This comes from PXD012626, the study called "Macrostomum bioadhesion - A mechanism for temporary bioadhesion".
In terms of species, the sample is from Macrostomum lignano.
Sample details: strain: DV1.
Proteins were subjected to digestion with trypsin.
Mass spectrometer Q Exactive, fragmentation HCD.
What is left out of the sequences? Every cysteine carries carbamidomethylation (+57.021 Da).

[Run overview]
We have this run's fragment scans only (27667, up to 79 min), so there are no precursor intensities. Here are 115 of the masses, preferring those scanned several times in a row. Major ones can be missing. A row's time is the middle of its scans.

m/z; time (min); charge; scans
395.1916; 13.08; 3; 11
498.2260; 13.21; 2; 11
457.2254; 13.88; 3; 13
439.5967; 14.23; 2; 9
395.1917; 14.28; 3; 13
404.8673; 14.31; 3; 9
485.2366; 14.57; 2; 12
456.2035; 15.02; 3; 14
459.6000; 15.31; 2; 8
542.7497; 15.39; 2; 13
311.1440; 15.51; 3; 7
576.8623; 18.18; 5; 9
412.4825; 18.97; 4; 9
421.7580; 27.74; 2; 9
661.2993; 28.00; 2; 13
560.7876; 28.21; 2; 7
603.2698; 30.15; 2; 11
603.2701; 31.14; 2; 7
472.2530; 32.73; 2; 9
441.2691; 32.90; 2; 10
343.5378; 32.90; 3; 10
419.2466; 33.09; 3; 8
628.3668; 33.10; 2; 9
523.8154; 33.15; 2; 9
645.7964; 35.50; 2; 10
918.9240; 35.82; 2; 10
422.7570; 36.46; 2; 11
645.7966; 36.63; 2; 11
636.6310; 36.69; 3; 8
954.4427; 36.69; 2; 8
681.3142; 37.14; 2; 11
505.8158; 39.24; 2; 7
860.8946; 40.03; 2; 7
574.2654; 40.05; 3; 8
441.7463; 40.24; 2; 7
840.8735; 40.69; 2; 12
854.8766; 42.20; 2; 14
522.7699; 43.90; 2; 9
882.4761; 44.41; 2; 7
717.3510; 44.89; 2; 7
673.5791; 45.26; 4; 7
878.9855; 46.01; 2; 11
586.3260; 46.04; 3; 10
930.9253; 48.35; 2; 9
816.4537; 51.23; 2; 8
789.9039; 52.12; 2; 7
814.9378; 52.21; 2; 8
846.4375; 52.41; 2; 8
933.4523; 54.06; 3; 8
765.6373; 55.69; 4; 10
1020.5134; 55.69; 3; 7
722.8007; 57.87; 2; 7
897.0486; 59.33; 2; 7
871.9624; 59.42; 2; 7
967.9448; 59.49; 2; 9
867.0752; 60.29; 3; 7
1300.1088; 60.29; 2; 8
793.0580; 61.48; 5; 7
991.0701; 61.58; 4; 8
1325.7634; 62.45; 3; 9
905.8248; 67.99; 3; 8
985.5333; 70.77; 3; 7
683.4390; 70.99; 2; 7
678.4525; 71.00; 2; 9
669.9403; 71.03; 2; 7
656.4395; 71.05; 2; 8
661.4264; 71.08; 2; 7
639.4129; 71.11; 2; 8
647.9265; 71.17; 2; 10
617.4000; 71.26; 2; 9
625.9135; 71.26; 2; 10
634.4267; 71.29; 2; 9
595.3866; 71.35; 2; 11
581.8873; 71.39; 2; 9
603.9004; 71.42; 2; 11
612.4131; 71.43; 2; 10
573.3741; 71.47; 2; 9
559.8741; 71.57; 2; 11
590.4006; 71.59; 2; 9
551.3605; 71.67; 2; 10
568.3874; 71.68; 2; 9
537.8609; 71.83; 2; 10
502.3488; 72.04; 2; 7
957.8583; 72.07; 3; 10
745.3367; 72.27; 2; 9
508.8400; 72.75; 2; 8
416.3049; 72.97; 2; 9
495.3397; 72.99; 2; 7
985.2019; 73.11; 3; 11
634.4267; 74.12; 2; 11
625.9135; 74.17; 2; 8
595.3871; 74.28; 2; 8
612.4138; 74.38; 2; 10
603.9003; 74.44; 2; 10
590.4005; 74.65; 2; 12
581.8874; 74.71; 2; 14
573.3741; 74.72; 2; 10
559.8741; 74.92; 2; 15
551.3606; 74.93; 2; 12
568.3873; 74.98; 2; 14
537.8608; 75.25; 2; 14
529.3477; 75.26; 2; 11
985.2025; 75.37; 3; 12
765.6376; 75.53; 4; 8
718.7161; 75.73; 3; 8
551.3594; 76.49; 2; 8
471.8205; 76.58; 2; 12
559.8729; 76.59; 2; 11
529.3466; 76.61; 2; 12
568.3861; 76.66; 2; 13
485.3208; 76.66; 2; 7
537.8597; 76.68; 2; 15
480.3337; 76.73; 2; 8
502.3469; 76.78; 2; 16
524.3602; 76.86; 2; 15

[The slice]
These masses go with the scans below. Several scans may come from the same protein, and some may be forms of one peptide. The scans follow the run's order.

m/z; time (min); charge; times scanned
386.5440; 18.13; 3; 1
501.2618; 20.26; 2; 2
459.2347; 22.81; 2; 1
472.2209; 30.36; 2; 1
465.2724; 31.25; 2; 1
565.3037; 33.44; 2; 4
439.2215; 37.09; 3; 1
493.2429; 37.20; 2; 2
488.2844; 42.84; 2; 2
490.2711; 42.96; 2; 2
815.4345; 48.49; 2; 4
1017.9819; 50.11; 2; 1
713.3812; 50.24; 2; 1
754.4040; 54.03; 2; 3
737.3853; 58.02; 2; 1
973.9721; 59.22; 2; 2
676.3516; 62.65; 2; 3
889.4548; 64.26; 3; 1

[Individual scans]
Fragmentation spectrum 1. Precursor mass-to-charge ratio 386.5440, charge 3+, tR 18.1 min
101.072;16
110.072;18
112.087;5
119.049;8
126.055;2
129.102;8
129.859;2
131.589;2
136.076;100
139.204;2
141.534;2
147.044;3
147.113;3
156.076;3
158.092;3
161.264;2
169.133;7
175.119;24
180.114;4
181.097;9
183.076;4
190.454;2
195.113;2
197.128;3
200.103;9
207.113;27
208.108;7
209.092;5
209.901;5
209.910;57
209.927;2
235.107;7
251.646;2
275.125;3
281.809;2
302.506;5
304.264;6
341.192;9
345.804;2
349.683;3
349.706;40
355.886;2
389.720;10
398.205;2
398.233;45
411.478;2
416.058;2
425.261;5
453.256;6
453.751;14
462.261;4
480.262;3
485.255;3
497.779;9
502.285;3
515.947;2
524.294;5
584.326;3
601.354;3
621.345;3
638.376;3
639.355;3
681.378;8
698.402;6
Proposed sequence: YAQPPVGNRR (prob. 99%)
Fragment assignments:
immonium Q 101.072
immonium R-NH3 112.087
immonium Y 136.076
y1-NH3 158.092
internal-PV-CO 169.133
y1 175.119
internal-PP 195.113
internal-PV 197.128
internal-AQ 200.103
a2 207.113
b2 235.107
y4(2+) 251.646
y6-NH3(2+) 341.192
y6(2+) 349.706
y7-NH3(2+) 389.720
y7(2+) 398.233
y8-NH3(2+) 453.751
y8(2+) 462.261
y4-NH3 485.255
y9(2+) 497.779
y4 502.285
internal-PVGNR 524.294
y5-NH3 584.326
y5 601.354
internal-PPVGNR 621.345
y6-NH3 681.378
y6 698.402

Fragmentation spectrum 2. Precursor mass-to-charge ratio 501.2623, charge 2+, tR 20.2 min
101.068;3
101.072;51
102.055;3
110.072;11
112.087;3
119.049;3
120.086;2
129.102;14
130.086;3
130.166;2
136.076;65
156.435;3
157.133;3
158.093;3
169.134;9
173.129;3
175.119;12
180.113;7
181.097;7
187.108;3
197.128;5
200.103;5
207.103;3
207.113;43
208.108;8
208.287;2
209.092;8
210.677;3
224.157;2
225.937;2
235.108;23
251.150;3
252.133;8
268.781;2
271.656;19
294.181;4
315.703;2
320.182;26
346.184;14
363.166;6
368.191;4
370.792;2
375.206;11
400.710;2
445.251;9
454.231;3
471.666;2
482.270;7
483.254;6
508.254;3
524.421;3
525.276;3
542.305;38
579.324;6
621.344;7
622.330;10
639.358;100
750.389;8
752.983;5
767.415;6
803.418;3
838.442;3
Relative to scan 1, the neutral mass is about 156.10 Da lighter. The peaks in common include that scan's b2 and y1. Moved by the same mass, divided by the ion's charge: scan 1's y4 to 346.184 (y3 here), y5 to 445.251 (y4 here), y6 to 542.305 (y5 here), y6(2+) to 271.656 (y5(2+) here), y7(2+) to 320.182 (y6(2+) here).
Proposed sequence: YAQPPVGNR (prob. 99%)
Fragment assignments:
immonium Q 101.072
immonium R-NH3 112.087
immonium Y 136.076
y1-NH3 158.093
internal-PV-CO 169.134
y1 175.119
internal-PV 197.128
internal-AQ 200.103
a2 207.113
b2 235.108
y5(2+) 271.656
internal-PPV 294.181
y6(2+) 320.182
y3 346.184
b3 363.166
internal-PVGN 368.191
y4 445.251
y5-NH3 525.276
y5 542.305
y6-NH3 622.330
y6 639.358
y7-NH3 750.389
y7 767.415

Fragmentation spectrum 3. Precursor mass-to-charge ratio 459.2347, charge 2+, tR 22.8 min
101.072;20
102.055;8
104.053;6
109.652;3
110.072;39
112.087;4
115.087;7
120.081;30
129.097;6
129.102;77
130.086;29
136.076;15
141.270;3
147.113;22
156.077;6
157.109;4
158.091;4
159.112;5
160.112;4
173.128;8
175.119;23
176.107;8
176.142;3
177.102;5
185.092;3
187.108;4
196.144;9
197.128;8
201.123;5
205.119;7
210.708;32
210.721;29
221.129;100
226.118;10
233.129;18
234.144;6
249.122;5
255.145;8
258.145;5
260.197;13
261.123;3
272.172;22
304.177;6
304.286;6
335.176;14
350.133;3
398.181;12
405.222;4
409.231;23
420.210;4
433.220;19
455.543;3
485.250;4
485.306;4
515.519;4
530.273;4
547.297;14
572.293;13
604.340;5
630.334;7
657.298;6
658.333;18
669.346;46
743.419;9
Proposed sequence: TFPYHPR (prob. 99%)
Fragment assignments:
immonium H 110.072
immonium R-NH3 112.087
immonium F 120.081
immonium Y 136.076
y1-H2O 157.109
y1-NH3 158.091
y1 175.119
a2 221.129
internal-PY-CO 233.129
b2 249.122
y2-NH3 255.145
internal-PY 261.123
y2 272.172
y5(2+) 335.176
internal-PYH 398.181
y3 409.231
y4 572.293
y5 669.346

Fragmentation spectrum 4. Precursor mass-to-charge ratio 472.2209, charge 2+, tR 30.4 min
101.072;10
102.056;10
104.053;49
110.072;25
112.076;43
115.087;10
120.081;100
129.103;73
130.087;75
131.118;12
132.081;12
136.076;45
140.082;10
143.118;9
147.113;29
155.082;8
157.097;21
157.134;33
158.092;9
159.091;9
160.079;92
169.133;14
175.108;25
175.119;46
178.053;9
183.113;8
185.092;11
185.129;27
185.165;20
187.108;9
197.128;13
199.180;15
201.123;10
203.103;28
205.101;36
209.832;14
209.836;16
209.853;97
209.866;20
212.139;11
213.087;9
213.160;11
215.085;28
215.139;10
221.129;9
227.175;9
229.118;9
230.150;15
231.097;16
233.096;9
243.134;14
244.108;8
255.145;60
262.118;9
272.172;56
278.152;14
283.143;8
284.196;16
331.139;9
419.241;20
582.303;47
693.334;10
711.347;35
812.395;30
Proposed sequence: MTEYFPR (prob. 99%)
Fragment assignments:
immonium E 102.056
immonium M 104.053
immonium F 120.081
immonium Y 136.076
y1-NH3 158.092
y1 175.119
a2 205.101
b2-H2O 215.085
b2 233.096
y2-NH3 255.145
y2 272.172
y4-NH3(2+) 283.143
y3 419.241
y4 582.303
y5-H2O 693.334
y5 711.347
y6 812.395

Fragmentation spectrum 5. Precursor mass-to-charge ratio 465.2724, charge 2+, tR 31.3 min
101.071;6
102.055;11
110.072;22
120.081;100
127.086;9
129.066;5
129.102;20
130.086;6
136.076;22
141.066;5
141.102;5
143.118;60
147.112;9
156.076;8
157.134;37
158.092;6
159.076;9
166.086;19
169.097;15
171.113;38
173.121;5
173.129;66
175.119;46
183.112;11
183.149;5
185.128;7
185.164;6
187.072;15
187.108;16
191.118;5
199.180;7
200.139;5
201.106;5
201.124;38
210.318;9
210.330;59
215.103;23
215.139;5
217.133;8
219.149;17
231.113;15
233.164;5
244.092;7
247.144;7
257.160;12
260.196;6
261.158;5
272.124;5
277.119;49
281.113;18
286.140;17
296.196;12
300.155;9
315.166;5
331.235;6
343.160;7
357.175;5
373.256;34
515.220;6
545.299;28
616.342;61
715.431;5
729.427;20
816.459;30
Proposed sequence: ISIAGDVVR (prob. 99%)
Fragment assignments:
y1-NH3 158.092
a2 173.129
y1 175.119
b2-H2O 183.112
b2 201.124
internal-AGD 244.092
y2-NH3 257.160
internal-GDV 272.124
b3-H2O 296.196
internal-AGDV 343.160
internal-IAGD 357.175
y3 373.256
y5 545.299
y6 616.342
y7 729.427
y8 816.459

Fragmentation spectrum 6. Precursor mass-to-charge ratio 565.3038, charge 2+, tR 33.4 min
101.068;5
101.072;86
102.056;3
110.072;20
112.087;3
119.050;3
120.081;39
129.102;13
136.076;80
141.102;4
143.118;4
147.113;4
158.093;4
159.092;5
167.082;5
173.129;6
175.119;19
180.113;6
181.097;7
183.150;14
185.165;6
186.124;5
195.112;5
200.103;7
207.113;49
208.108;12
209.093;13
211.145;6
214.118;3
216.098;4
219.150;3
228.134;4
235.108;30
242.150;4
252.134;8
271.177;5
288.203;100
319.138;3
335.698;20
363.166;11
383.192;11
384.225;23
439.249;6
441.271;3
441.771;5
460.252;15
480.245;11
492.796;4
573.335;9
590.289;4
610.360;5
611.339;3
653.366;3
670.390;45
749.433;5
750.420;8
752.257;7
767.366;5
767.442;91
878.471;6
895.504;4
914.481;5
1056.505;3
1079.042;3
Proposed sequence: YAQPPLGDLR (prob. 99%)
Fragment assignments:
immonium Q 101.072
immonium R-NH3 112.087
immonium Y 136.076
y1-NH3 158.093
y1 175.119
internal-PL-CO 183.150
internal-PP 195.112
internal-AQ 200.103
a2 207.113
internal-PL 211.145
b2 235.108
y2-NH3 271.177
y2 288.203
y6(2+) 335.698
b3 363.166
internal-PLGD 383.192
y7(2+) 384.225
y8-H2O(2+) 439.249
y4 460.252
internal-PPLGD 480.245
y5 573.335
y6-NH3 653.366
y6 670.390
y7-H2O 749.433
y7-NH3 750.420
y7 767.442
y8-NH3 878.471
y8 895.504

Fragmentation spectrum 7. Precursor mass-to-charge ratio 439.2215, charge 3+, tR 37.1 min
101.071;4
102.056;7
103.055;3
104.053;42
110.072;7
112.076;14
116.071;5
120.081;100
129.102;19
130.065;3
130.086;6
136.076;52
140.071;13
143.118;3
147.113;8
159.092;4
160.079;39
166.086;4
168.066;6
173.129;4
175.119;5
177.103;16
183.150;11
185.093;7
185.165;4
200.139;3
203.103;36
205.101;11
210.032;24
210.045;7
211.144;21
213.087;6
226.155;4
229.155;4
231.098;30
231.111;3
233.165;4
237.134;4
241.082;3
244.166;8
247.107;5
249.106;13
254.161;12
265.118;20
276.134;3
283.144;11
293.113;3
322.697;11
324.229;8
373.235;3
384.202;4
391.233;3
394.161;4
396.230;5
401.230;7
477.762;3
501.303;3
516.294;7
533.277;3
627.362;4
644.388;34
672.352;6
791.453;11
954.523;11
Against scan 4, this peptide measures about 372.22 Da heavier. Moved by the same mass: scan 4's y2 to 644.388 (y5 here), y3 to 791.453 (y6 here), y4 to 954.523 (y7 here).
Proposed sequence: MTEYFPRFPK (prob. 99%)
Fragment assignments:
immonium E 102.056
immonium M 104.053
immonium F 120.081
y1-H2O 129.102
y1-NH3 130.086
immonium Y 136.076
y1 147.113
internal-TE-CO 203.103
a2 205.101
internal-TE-H2O 213.087
y2-H2O 226.155
internal-TE 231.098
y2 244.166
internal-PR 254.161
internal-EY-CO 265.118
internal-EY 293.113
y5(2+) 322.697
y3 391.233
internal-TEY 394.161
y6(2+) 396.230
internal-FPR 401.230
y7(2+) 477.762
y8-H2O(2+) 533.277
y5-NH3 627.362
y5 644.388
y6 791.453
y7 954.523

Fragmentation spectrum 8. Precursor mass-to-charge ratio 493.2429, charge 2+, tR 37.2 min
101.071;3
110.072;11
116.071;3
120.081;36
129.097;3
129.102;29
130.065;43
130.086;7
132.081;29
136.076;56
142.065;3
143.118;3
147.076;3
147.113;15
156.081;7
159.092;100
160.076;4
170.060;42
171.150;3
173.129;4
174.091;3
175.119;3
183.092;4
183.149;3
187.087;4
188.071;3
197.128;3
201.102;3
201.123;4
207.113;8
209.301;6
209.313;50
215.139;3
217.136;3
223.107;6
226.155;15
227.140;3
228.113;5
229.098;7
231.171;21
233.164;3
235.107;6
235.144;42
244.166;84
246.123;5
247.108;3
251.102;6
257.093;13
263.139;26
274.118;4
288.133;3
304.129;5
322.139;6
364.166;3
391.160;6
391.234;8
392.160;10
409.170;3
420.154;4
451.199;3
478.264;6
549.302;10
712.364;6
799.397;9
Proposed sequence: WSYASFPK (prob. 99%)
Fragment assignments:
immonium F 120.081
y1-H2O 129.102
y1-NH3 130.086
immonium Y 136.076
y1 147.113
immonium W 159.092
internal-YA-CO 207.113
internal-SY-CO 223.107
y2-H2O 226.155
y2-NH3 227.140
internal-YA 235.107
y2 244.166
a2 246.123
internal-SY 251.102
b2 274.118
internal-SYA-H2O 304.129
internal-SYA 322.139
y3 391.234
internal-SYAS 409.170
y4 478.264
y5 549.302
y6 712.364
y7 799.397

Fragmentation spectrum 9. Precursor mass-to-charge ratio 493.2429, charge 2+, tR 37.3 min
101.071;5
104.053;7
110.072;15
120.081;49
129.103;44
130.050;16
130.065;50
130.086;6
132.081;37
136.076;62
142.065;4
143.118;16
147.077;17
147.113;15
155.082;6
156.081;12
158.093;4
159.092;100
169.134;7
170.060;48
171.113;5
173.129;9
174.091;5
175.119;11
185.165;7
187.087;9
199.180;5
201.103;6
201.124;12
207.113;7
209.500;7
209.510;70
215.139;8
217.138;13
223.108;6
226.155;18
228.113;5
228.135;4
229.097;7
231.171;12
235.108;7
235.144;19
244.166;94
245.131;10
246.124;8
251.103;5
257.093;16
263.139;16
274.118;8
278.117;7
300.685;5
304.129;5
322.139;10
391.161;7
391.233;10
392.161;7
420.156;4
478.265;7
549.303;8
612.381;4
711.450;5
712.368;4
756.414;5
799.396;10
The same precursor as scan 8 and at about the same time. Shared peaks include that scan's b2, y1, y2, y3, y4, y5, y6 and y7.
Proposed sequence: WSYASFPK (prob. 99%)
Fragment assignments:
immonium F 120.081
y1-H2O 129.103
y1-NH3 130.086
immonium Y 136.076
y1 147.113
immonium W 159.092
y2-H2O 226.155
y2 244.166
a2 246.124
b2 274.118
internal-SYA-H2O 304.129
internal-SYA 322.139
y3 391.233
y4 478.265
y5 549.303
y6 712.368
y7 799.396

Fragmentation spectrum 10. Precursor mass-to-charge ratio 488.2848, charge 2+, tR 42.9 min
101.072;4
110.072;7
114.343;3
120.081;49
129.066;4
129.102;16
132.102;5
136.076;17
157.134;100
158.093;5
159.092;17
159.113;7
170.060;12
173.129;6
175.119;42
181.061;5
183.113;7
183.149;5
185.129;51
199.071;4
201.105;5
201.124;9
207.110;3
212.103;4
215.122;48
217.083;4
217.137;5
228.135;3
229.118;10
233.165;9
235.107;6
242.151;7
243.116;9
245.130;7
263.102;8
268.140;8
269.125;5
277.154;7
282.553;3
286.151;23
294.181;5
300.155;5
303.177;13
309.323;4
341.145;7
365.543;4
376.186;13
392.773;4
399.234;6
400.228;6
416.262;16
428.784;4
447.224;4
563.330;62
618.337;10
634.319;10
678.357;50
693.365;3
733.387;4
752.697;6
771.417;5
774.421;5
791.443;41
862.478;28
Proposed sequence: LALDFIQR (prob. 99%)
Fragment assignments:
immonium Q 101.072
immonium F 120.081
a2 157.134
y1-NH3 158.093
y1 175.119
b2 185.129
internal-LD-CO 201.124
internal-LD 229.118
internal-DF-CO 235.107
internal-IQ 242.151
internal-DF 263.102
y2-NH3 286.151
internal-ALD 300.155
y2 303.177
internal-LDF 376.186
y3-NH3 399.234
y3 416.262
internal-ALDF 447.224
y4 563.330
y5 678.357
y6-NH3 774.421
y6 791.443
y7 862.478

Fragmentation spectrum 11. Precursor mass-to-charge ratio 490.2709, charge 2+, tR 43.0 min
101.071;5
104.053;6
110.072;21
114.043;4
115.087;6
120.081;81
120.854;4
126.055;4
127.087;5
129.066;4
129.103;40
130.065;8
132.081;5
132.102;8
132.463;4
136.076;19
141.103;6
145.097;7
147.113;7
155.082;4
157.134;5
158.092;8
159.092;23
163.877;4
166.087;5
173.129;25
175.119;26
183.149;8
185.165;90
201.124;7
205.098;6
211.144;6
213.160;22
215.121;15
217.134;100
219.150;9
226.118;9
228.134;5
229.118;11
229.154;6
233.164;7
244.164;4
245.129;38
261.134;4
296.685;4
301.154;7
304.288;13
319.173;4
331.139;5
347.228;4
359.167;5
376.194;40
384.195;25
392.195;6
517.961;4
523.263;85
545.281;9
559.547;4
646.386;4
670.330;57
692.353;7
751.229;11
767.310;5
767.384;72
Proposed sequence: VIPFFGGSR (prob. 99%)
Fragment assignments:
immonium F 120.081
y1-NH3 158.092
y1 175.119
internal-IP-CO 183.149
a2 185.165
internal-FG 205.098
internal-IP 211.144
b2 213.160
internal-PF-CO 217.134
internal-PF 245.129
y3 319.173
y4-NH3 359.167
y4 376.194
y7(2+) 384.195
internal-PFF 392.195
y5 523.263
y6 670.330
y7 767.384

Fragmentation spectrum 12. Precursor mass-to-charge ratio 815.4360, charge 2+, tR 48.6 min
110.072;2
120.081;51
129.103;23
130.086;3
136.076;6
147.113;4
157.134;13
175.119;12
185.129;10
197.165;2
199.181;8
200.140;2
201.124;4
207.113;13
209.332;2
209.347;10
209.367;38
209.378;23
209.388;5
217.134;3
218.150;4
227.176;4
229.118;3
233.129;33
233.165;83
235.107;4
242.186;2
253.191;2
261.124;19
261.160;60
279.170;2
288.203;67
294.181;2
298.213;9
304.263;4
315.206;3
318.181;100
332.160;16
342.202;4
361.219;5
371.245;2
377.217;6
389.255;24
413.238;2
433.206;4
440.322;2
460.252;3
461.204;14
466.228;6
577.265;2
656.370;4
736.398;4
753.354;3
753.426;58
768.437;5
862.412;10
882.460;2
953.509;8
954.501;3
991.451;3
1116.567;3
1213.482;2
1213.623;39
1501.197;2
Proposed sequence: FLGVPYAEPPVGDLR (prob. 99%)
Fragment assignments:
immonium F 120.081
immonium Y 136.076
y1 175.119
internal-DL-CO 201.124
internal-YA-CO 207.113
internal-DL 229.118
internal-PY-CO 233.129
a2 233.165
internal-YA 235.107
internal-PY 261.124
b2 261.160
y2 288.203
internal-PPV 294.181
b3 318.181
internal-PYA 332.160
y7(2+) 377.217
y4 460.252
internal-PYAE 461.204
internal-PPVGD 466.228
y6 656.370
y7-NH3 736.398
y7 753.426
y8 882.460
y9 953.509
y10 1116.567
y11 1213.623

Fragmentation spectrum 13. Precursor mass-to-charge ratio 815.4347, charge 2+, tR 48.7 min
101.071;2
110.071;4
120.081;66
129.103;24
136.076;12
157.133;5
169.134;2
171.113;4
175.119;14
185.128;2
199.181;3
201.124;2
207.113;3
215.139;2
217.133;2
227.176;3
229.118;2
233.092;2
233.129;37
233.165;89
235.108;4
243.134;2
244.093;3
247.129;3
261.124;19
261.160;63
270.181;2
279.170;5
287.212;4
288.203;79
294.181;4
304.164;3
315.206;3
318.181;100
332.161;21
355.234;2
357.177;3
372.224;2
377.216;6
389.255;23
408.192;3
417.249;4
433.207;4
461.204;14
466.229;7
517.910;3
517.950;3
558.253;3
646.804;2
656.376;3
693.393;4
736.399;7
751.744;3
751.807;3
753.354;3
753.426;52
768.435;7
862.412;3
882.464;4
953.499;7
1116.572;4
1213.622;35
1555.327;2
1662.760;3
Same precursor as scan 12 and at about the same time. The peaks in common include that scan's y2, y6, y7, y7(2+), y8, y9, y10 and y11.
Proposed sequence: FLGVPYAEPPVGDLR (prob. 99%)
Fragment assignments:
immonium F 120.081
immonium Y 136.076
internal-LG 171.113
y1 175.119
internal-DL-CO 201.124
internal-YA-CO 207.113
internal-DL 229.118
internal-PY-CO 233.129
a2 233.165
internal-YA 235.108
internal-PY 261.124
b2 261.160
internal-LGV 270.181
y2 288.203
internal-PPV 294.181
b3 318.181
internal-PYA 332.161
y7(2+) 377.216
a4 389.255
b4 417.249
internal-PYAE 461.204
internal-PPVGD 466.229
internal-PYAEP 558.253
y6 656.376
y7-NH3 736.399
y7 753.426
y8 882.464
y9 953.499
y10 1116.572
y11 1213.622

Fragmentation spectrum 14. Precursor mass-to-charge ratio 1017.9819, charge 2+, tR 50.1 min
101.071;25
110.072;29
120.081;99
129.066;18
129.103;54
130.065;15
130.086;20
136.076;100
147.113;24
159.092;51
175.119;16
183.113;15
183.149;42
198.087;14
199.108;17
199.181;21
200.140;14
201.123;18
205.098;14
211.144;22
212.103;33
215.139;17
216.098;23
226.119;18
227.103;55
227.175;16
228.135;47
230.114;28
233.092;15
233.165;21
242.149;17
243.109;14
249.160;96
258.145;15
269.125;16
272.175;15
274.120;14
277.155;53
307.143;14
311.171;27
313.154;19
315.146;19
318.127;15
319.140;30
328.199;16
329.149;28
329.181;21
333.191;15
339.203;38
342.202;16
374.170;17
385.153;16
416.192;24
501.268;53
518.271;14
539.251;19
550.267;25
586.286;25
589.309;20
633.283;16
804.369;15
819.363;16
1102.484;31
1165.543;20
Proposed sequence: YLFGNPLQGPEWNDEQK (prob. 70%) or other (prob. 30%)
Fragment assignments:
immonium Q 101.071
immonium F 120.081
y1-H2O 129.103
y1-NH3 130.086
immonium Y 136.076
y1 147.113
immonium W 159.092
a2 249.160
y2-NH3 258.145
internal-GNP 269.125
b2 277.155
internal-FGN 319.140
internal-PLQ 339.203
internal-FGNP 416.192
y5 633.283
y6 819.363
y9 1102.484

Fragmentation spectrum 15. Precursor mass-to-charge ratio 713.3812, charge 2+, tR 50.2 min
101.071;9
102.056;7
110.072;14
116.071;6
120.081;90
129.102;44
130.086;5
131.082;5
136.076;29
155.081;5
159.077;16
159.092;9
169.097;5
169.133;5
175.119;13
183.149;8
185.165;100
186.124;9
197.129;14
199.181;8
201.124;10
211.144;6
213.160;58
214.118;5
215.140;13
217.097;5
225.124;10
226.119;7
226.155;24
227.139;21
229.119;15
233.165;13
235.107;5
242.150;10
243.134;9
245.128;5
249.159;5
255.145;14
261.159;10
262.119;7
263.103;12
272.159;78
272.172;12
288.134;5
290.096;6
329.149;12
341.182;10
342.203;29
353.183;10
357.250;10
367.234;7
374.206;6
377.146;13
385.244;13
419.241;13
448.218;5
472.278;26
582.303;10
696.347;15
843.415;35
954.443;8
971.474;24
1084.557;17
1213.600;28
Proposed sequence: IVELQFNYFPR (prob. 99%)
Fragment assignments:
immonium Q 101.071
immonium E 102.056
immonium F 120.081
immonium Y 136.076
y1 175.119
a2 185.165
internal-VE-CO 201.124
b2 213.160
internal-EL-CO 215.140
internal-EL-H2O 225.124
internal-VE 229.119
internal-LQ 242.150
internal-EL 243.134
internal-FP 245.128
y2-NH3 255.145
internal-FN 262.119
y2 272.172
b3 342.203
y3 419.241
y4 582.303
y5 696.347
y6 843.415
y7-NH3 954.443
y7 971.474
y8 1084.557
y9 1213.600

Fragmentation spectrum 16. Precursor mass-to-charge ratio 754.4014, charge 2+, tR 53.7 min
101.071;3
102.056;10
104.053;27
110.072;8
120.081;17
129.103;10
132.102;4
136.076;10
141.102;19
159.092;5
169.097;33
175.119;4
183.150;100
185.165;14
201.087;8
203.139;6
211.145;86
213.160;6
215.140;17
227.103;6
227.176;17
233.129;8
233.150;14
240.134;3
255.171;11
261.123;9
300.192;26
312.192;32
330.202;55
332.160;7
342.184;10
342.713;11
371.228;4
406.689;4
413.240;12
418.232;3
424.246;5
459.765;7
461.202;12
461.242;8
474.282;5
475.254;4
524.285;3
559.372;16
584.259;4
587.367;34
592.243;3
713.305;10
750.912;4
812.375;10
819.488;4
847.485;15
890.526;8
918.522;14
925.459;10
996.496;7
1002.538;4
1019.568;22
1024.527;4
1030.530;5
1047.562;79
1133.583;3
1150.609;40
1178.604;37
Proposed sequence: RFLGLPYAEMPLT (prob. 99%)
Fragment assignments:
y1-H2O 102.056
immonium M 104.053
immonium F 120.081
immonium Y 136.076
internal-LP-CO 183.150
internal-AE 201.087
internal-LP 211.145
y2-H2O 215.140
internal-PY-CO 233.129
y2 233.150
internal-PY 261.123
y3-H2O 312.192
y3 330.202
internal-PYA 332.160
internal-MPL 342.184
b6(2+) 342.713
b7(2+) 424.246
b8(2+) 459.765
internal-PYAE 461.202
y4 461.242
b4 474.282
b9(2+) 524.285
a5 559.372
b5 587.367
internal-PYAEM 592.243
a7 819.488
b7 847.485
a8 890.526
b8 918.522
a9 1019.568
b9-NH3 1030.530
b9 1047.562
a10 1150.609
b10 1178.604

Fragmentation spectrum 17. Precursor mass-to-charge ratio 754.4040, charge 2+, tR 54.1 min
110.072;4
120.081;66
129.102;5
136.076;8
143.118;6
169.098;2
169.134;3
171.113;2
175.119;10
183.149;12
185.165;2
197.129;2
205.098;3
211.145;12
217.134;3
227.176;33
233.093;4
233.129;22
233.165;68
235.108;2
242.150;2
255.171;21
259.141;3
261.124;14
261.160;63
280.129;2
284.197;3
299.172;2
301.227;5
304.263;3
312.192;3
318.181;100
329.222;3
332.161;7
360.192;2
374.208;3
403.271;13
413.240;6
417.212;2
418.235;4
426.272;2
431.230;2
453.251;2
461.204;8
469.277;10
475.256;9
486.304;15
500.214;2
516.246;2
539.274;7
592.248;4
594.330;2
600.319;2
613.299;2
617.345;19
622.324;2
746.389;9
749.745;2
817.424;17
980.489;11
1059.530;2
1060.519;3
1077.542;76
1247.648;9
Proposed sequence: FLGLPYAEMPLTR (prob. 99%)
Fragment assignments:
immonium F 120.081
immonium Y 136.076
internal-LG-CO 143.118
internal-LG 171.113
y1 175.119
internal-LP-CO 183.149
internal-LP 211.145
internal-PY-CO 233.129
a2 233.165
internal-YA 235.108
y2-NH3 259.141
internal-PY 261.124
b2 261.160
internal-LGL 284.197
internal-PLT 312.192
b3 318.181
internal-PYA 332.161
internal-LPY 374.208
internal-GLPY 431.230
internal-PYAE 461.204
y4-NH3 469.277
y4 486.304
y9(2+) 539.274
internal-PYAEM 592.248
y5-NH3 600.319
y5 617.345
y6 746.389
y7 817.424
y8 980.489
y9-H2O 1059.530
y9-NH3 1060.519
y9 1077.542
y11 1247.648

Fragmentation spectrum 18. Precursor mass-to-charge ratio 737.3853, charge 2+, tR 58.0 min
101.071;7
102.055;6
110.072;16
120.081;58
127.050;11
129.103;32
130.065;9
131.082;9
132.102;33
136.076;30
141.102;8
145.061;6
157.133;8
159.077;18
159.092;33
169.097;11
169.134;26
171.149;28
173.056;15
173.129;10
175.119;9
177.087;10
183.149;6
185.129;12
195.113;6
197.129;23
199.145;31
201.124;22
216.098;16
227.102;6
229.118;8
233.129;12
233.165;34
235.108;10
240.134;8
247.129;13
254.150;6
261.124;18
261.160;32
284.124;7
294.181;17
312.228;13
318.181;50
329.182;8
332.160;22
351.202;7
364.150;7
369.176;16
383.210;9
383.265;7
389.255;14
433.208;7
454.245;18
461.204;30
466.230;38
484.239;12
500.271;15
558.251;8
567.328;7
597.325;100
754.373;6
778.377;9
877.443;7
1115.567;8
Compared with scan 13, the neutral mass is about 156.10 Da lighter. Recurring here: that scan's b2 and b3. Moved by the same mass: scan 13's y2 to 132.102 (y1 here), y6 to 500.271 (y5 here), y7 to 597.325 (y6 here).
Proposed sequence: FLGVPYAEPPVGDL (prob. 80%) or other (prob. 20%)
Fragment assignments:
immonium E 102.055
immonium F 120.081
y1 132.102
immonium Y 136.076
y2-H2O 229.118
a2 233.165
y2 247.129
internal-GVP 254.150
b2 261.160
internal-PPV 294.181
b3 318.181
internal-PYA 332.160
internal-PPVG 351.202
internal-YAE 364.150
internal-PVGD 369.176
internal-PYAE 461.204
internal-PPVGD 466.230
y5 500.271
y6 597.325
b8 877.443

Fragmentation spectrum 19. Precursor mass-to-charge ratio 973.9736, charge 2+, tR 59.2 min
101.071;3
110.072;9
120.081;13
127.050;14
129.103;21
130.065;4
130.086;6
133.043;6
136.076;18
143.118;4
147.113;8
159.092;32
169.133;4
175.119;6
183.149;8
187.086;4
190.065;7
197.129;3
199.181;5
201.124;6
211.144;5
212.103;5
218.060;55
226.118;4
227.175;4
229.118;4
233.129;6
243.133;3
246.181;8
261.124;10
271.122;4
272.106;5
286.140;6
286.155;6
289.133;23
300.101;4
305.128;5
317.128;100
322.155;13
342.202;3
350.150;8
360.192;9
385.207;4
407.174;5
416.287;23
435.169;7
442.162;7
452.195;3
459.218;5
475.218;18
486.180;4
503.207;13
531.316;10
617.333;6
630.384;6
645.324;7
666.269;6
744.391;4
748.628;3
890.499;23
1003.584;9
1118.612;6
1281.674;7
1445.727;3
Proposed sequence: CGVWYYDLPYVDGLVK (prob. 99%)
Fragment assignments:
y1-H2O 129.103
y1-NH3 130.086
a1 133.043
immonium Y 136.076
y1 147.113
immonium W 159.092
internal-LP-CO 183.149
a2 190.065
internal-DL-CO 201.124
internal-LP 211.144
b2 218.060
internal-DL 229.118
internal-PY-CO 233.129
y2 246.181
internal-PY 261.124
internal-DGL 286.140
internal-VW 286.155
a3 289.133
b3 317.128
internal-WY-CO 322.155
internal-WY 350.150
internal-PYV 360.192
internal-VDGL 385.207
y4 416.287
internal-YYD 442.162
internal-PYVD 475.218
b4 503.207
y5 531.316
y6 630.384
internal-PYVDGL 645.324
b5 666.269
y8 890.499
y9 1003.584
y10 1118.612
y11 1281.674

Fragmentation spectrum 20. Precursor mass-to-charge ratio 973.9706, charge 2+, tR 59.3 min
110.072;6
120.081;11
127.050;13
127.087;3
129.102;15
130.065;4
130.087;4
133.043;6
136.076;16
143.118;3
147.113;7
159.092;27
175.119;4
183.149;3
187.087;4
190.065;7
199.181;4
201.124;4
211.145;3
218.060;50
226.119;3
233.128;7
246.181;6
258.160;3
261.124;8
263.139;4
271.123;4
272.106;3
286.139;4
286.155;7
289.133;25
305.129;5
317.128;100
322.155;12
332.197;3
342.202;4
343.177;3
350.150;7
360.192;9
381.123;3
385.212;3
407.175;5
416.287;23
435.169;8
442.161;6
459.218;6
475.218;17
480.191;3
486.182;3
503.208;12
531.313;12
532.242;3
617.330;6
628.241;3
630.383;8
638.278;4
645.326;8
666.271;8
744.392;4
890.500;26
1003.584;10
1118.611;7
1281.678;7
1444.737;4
Same precursor as scan 19 and at about the same time. Shared peaks include scan 19's y2, y4, y5, y6, y8, y9, y10 and y11.
Proposed sequence: CGVWYYDLPYVDGLVK (prob. 99%)
Fragment assignments:
y1-H2O 129.102
y1-NH3 130.087
a1 133.043
immonium Y 136.076
y1 147.113
immonium W 159.092
internal-LP-CO 183.149
a2 190.065
internal-LP 211.145
b2 218.060
internal-PY-CO 233.128
y2 246.181
internal-VW-CO 258.160
internal-PY 261.124
internal-YV 263.139
internal-DGL 286.139
internal-VW 286.155
a3 289.133
b3 317.128
internal-WY-CO 322.155
internal-GVW 343.177
internal-WY 350.150
internal-PYV 360.192
internal-VDGL 385.212
y4 416.287
internal-YYD 442.161
internal-PYVD 475.218
b4 503.208
y5 531.313
internal-PYVDG 532.242
internal-WYYD 628.241
y6 630.383
a5 638.278
internal-PYVDGL 645.326
b5 666.271
y8 890.500
y9 1003.584
y10 1118.611
y11 1281.678
y12 1444.737

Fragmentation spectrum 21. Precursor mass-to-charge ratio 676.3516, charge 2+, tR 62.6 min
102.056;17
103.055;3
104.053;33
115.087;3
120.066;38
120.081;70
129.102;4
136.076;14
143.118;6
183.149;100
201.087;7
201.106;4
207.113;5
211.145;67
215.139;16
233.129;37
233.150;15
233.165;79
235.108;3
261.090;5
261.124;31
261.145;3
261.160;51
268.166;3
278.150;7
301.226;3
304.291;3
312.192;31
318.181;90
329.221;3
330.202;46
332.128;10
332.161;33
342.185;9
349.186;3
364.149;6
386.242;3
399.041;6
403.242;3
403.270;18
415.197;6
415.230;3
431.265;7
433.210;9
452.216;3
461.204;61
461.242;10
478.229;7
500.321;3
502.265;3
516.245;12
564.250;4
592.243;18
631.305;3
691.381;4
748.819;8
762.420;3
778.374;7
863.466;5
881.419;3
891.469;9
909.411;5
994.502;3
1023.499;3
Compared with scan 16, this peptide measures about 156.10 Da lighter. The peaks in common include scan 16's y2, y3 and y4. Shifted by that mass: that scan's b4 to 318.181 (b3 here), b5 to 431.265 (b4 here), b7 to 691.381 (b6 here), b8 to 762.420 (b7 here), b9 to 891.469 (b8 here).
Proposed sequence: FLGLPYAEMPLT (prob. 99%)
Fragment assignments:
y1-H2O 102.056
immonium M 104.053
y1 120.066
immonium F 120.081
immonium Y 136.076
internal-LP-CO 183.149
internal-AE 201.087
internal-YA-CO 207.113
internal-LP 211.145
y2-H2O 215.139
internal-PY-CO 233.129
y2 233.150
a2 233.165
internal-YA 235.108
internal-EM 261.090
internal-PY 261.124
b2 261.160
internal-GLP 268.166
y3-H2O 312.192
b3 318.181
y3 330.202
internal-AEM 332.128
internal-PYA 332.161
internal-MPL 342.185
internal-YAE 364.149
a4 403.270
b4 431.265
internal-PYAE 461.204
y4 461.242
internal-PYAEM 592.243
b6 691.381
b7 762.420
a8 863.466
b8 891.469

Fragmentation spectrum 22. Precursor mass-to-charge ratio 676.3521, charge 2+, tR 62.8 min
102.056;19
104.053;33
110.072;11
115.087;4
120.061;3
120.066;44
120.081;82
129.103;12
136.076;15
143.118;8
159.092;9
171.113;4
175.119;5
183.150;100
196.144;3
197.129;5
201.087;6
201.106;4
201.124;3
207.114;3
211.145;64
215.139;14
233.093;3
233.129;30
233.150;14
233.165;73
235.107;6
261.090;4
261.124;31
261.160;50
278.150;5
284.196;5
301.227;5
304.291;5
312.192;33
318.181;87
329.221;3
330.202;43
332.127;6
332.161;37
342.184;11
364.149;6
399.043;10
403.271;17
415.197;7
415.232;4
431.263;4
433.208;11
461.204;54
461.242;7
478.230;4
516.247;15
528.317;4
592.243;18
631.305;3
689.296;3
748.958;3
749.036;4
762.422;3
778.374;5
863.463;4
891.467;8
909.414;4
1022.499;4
The same precursor as scan 21 and at about the same time. Recurring here: scan 21's b3, b4, b7, b8, y1, y2, y3 and y4.
Proposed sequence: FLGLPYAEMPLT (prob. 99%)
Fragment assignments:
y1-H2O 102.056
immonium M 104.053
y1 120.066
immonium F 120.081
immonium Y 136.076
internal-LG-CO 143.118
internal-LG 171.113
internal-LP-CO 183.150
internal-AE 201.087
internal-YA-CO 207.114
internal-LP 211.145
y2-H2O 215.139
internal-PY-CO 233.129
y2 233.150
a2 233.165
internal-YA 235.107
internal-EM 261.090
internal-PY 261.124
b2 261.160
internal-LGL 284.196
y3-H2O 312.192
b3 318.181
y3 330.202
internal-AEM 332.127
internal-PYA 332.161
internal-MPL 342.184
internal-YAE 364.149
a4 403.271
b4 431.263
internal-PYAE 461.204
y4 461.242
b5 528.317
internal-PYAEM 592.243
internal-PYAEMP 689.296
b7 762.422
a8 863.463
b8 891.467
b9 1022.499

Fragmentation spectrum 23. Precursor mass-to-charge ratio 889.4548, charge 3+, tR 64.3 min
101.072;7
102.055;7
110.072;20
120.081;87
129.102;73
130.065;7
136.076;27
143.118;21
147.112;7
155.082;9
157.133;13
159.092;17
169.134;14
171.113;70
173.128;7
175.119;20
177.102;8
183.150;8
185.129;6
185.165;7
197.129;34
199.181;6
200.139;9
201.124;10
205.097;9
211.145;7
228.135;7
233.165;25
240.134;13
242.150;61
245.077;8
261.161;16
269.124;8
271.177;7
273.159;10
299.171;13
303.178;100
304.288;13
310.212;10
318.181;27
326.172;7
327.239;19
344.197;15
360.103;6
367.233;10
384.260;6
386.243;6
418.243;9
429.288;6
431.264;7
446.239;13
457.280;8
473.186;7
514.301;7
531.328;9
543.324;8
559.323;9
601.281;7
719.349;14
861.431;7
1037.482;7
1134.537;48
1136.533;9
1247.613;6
Proposed sequence: LGALGFLFLDDEKLPGNFGLMDQR (prob. 90%)
Fragment assignments:
immonium Q 101.072
immonium E 102.055
immonium F 120.081
a2 143.118
internal-PG 155.082
internal-AL-CO 157.133
b2 171.113
y1 175.119
internal-GF-CO 177.102
internal-LP-CO 183.150
internal-AL 185.129
internal-GF 205.097
internal-LP 211.145
internal-FL-CO 233.165
b3 242.150
internal-DE 245.077
internal-FL 261.161
internal-PGN 269.124
internal-GALG 299.171
y2 303.178
internal-LGF 318.181
internal-DDE 360.103
internal-LGFL 431.264
internal-LDDE 473.186
a6 531.328
b6 559.323
y6 719.349
y9 1037.482
y10 1134.537
y11 1247.613

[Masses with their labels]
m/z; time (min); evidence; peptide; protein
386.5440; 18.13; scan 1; YAQPPVGNRR; Carboxylesterase type B domain-containing protein (A0A267G2Z9)
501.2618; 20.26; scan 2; YAQPPVGNR; Carboxylesterase type B domain-containing protein (A0A267G2Z9)
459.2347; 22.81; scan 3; TFPYHPR; Carboxylesterase type B domain-containing protein (A0A267G2Z9)
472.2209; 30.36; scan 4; MTEYFPR; Carboxylesterase type B domain-containing protein (A0A267G2Z9)
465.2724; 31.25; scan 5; ISIAGDVVR; Carboxylesterase type B domain-containing protein (A0A267G2Z9)
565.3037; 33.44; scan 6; YAQPPLGDLR; Carboxylesterase type B domain-containing protein (A0A267G2Z9)
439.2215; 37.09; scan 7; MTEYFPRFPK; Carboxylesterase type B domain-containing protein (A0A267G2Z9)
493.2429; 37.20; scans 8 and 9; WSYASFPK; Carboxylesterase type B domain-containing protein (A0A267G2Z9)
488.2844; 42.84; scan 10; LALDFIQR; Carboxylesterase type B domain-containing protein (A0A267G2Z9)
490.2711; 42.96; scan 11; VIPFFGGSR; Carboxylesterase type B domain-containing protein (A0A267G2Z9)
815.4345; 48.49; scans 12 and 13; FLGVPYAEPPVGDLR; Carboxylesterase type B domain-containing protein (A0A267G2Z9)
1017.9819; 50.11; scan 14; YLFGNPLQGPEWNDEQK (uncertain); Carboxylesterase type B domain-containing protein (A0A267G2Z9), if the peptide is right
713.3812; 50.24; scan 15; IVELQFNYFPR; Carboxylesterase type B domain-containing protein (A0A267G2Z9)
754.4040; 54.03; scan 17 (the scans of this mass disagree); FLGLPYAEMPLTR; Carboxylesterase type B domain-containing protein (A0A267G2Z9)
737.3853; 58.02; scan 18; FLGVPYAEPPVGDL (uncertain); Carboxylesterase type B domain-containing protein (A0A267G2Z9), if the peptide is right
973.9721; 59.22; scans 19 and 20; CGVWYYDLPYVDGLVK; Carboxylesterase type B domain-containing protein (A0A267G2Z9)
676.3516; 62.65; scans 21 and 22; FLGLPYAEMPLT; Carboxylesterase type B domain-containing protein (A0A267G2Z9)
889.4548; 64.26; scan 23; LGALGFLFLDDEKLPGNFGLMDQR; Carboxylesterase type B domain-containing protein (A0A267G2Z9)

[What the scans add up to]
- Scans 1, 2, 3, 4, 5, 6, 7, 8, 9, 10, 11, 12, 13, 15, 16, 17, 19, 20, 21, 22 and 23: 17 peptides of Carboxylesterase type B domain-containing protein (BOX15_Mlig018316g3, A0A267G2Z9). These scans cover residues 1185-1193, 1202-1223, 1308-1348, 1510-1520, 1779-1788, 2087-2096, 2325-2339, 2646-2652, 2815-2830 and 2904-2913 of its 3577 residues. Scans 14 and 18 may belong here too.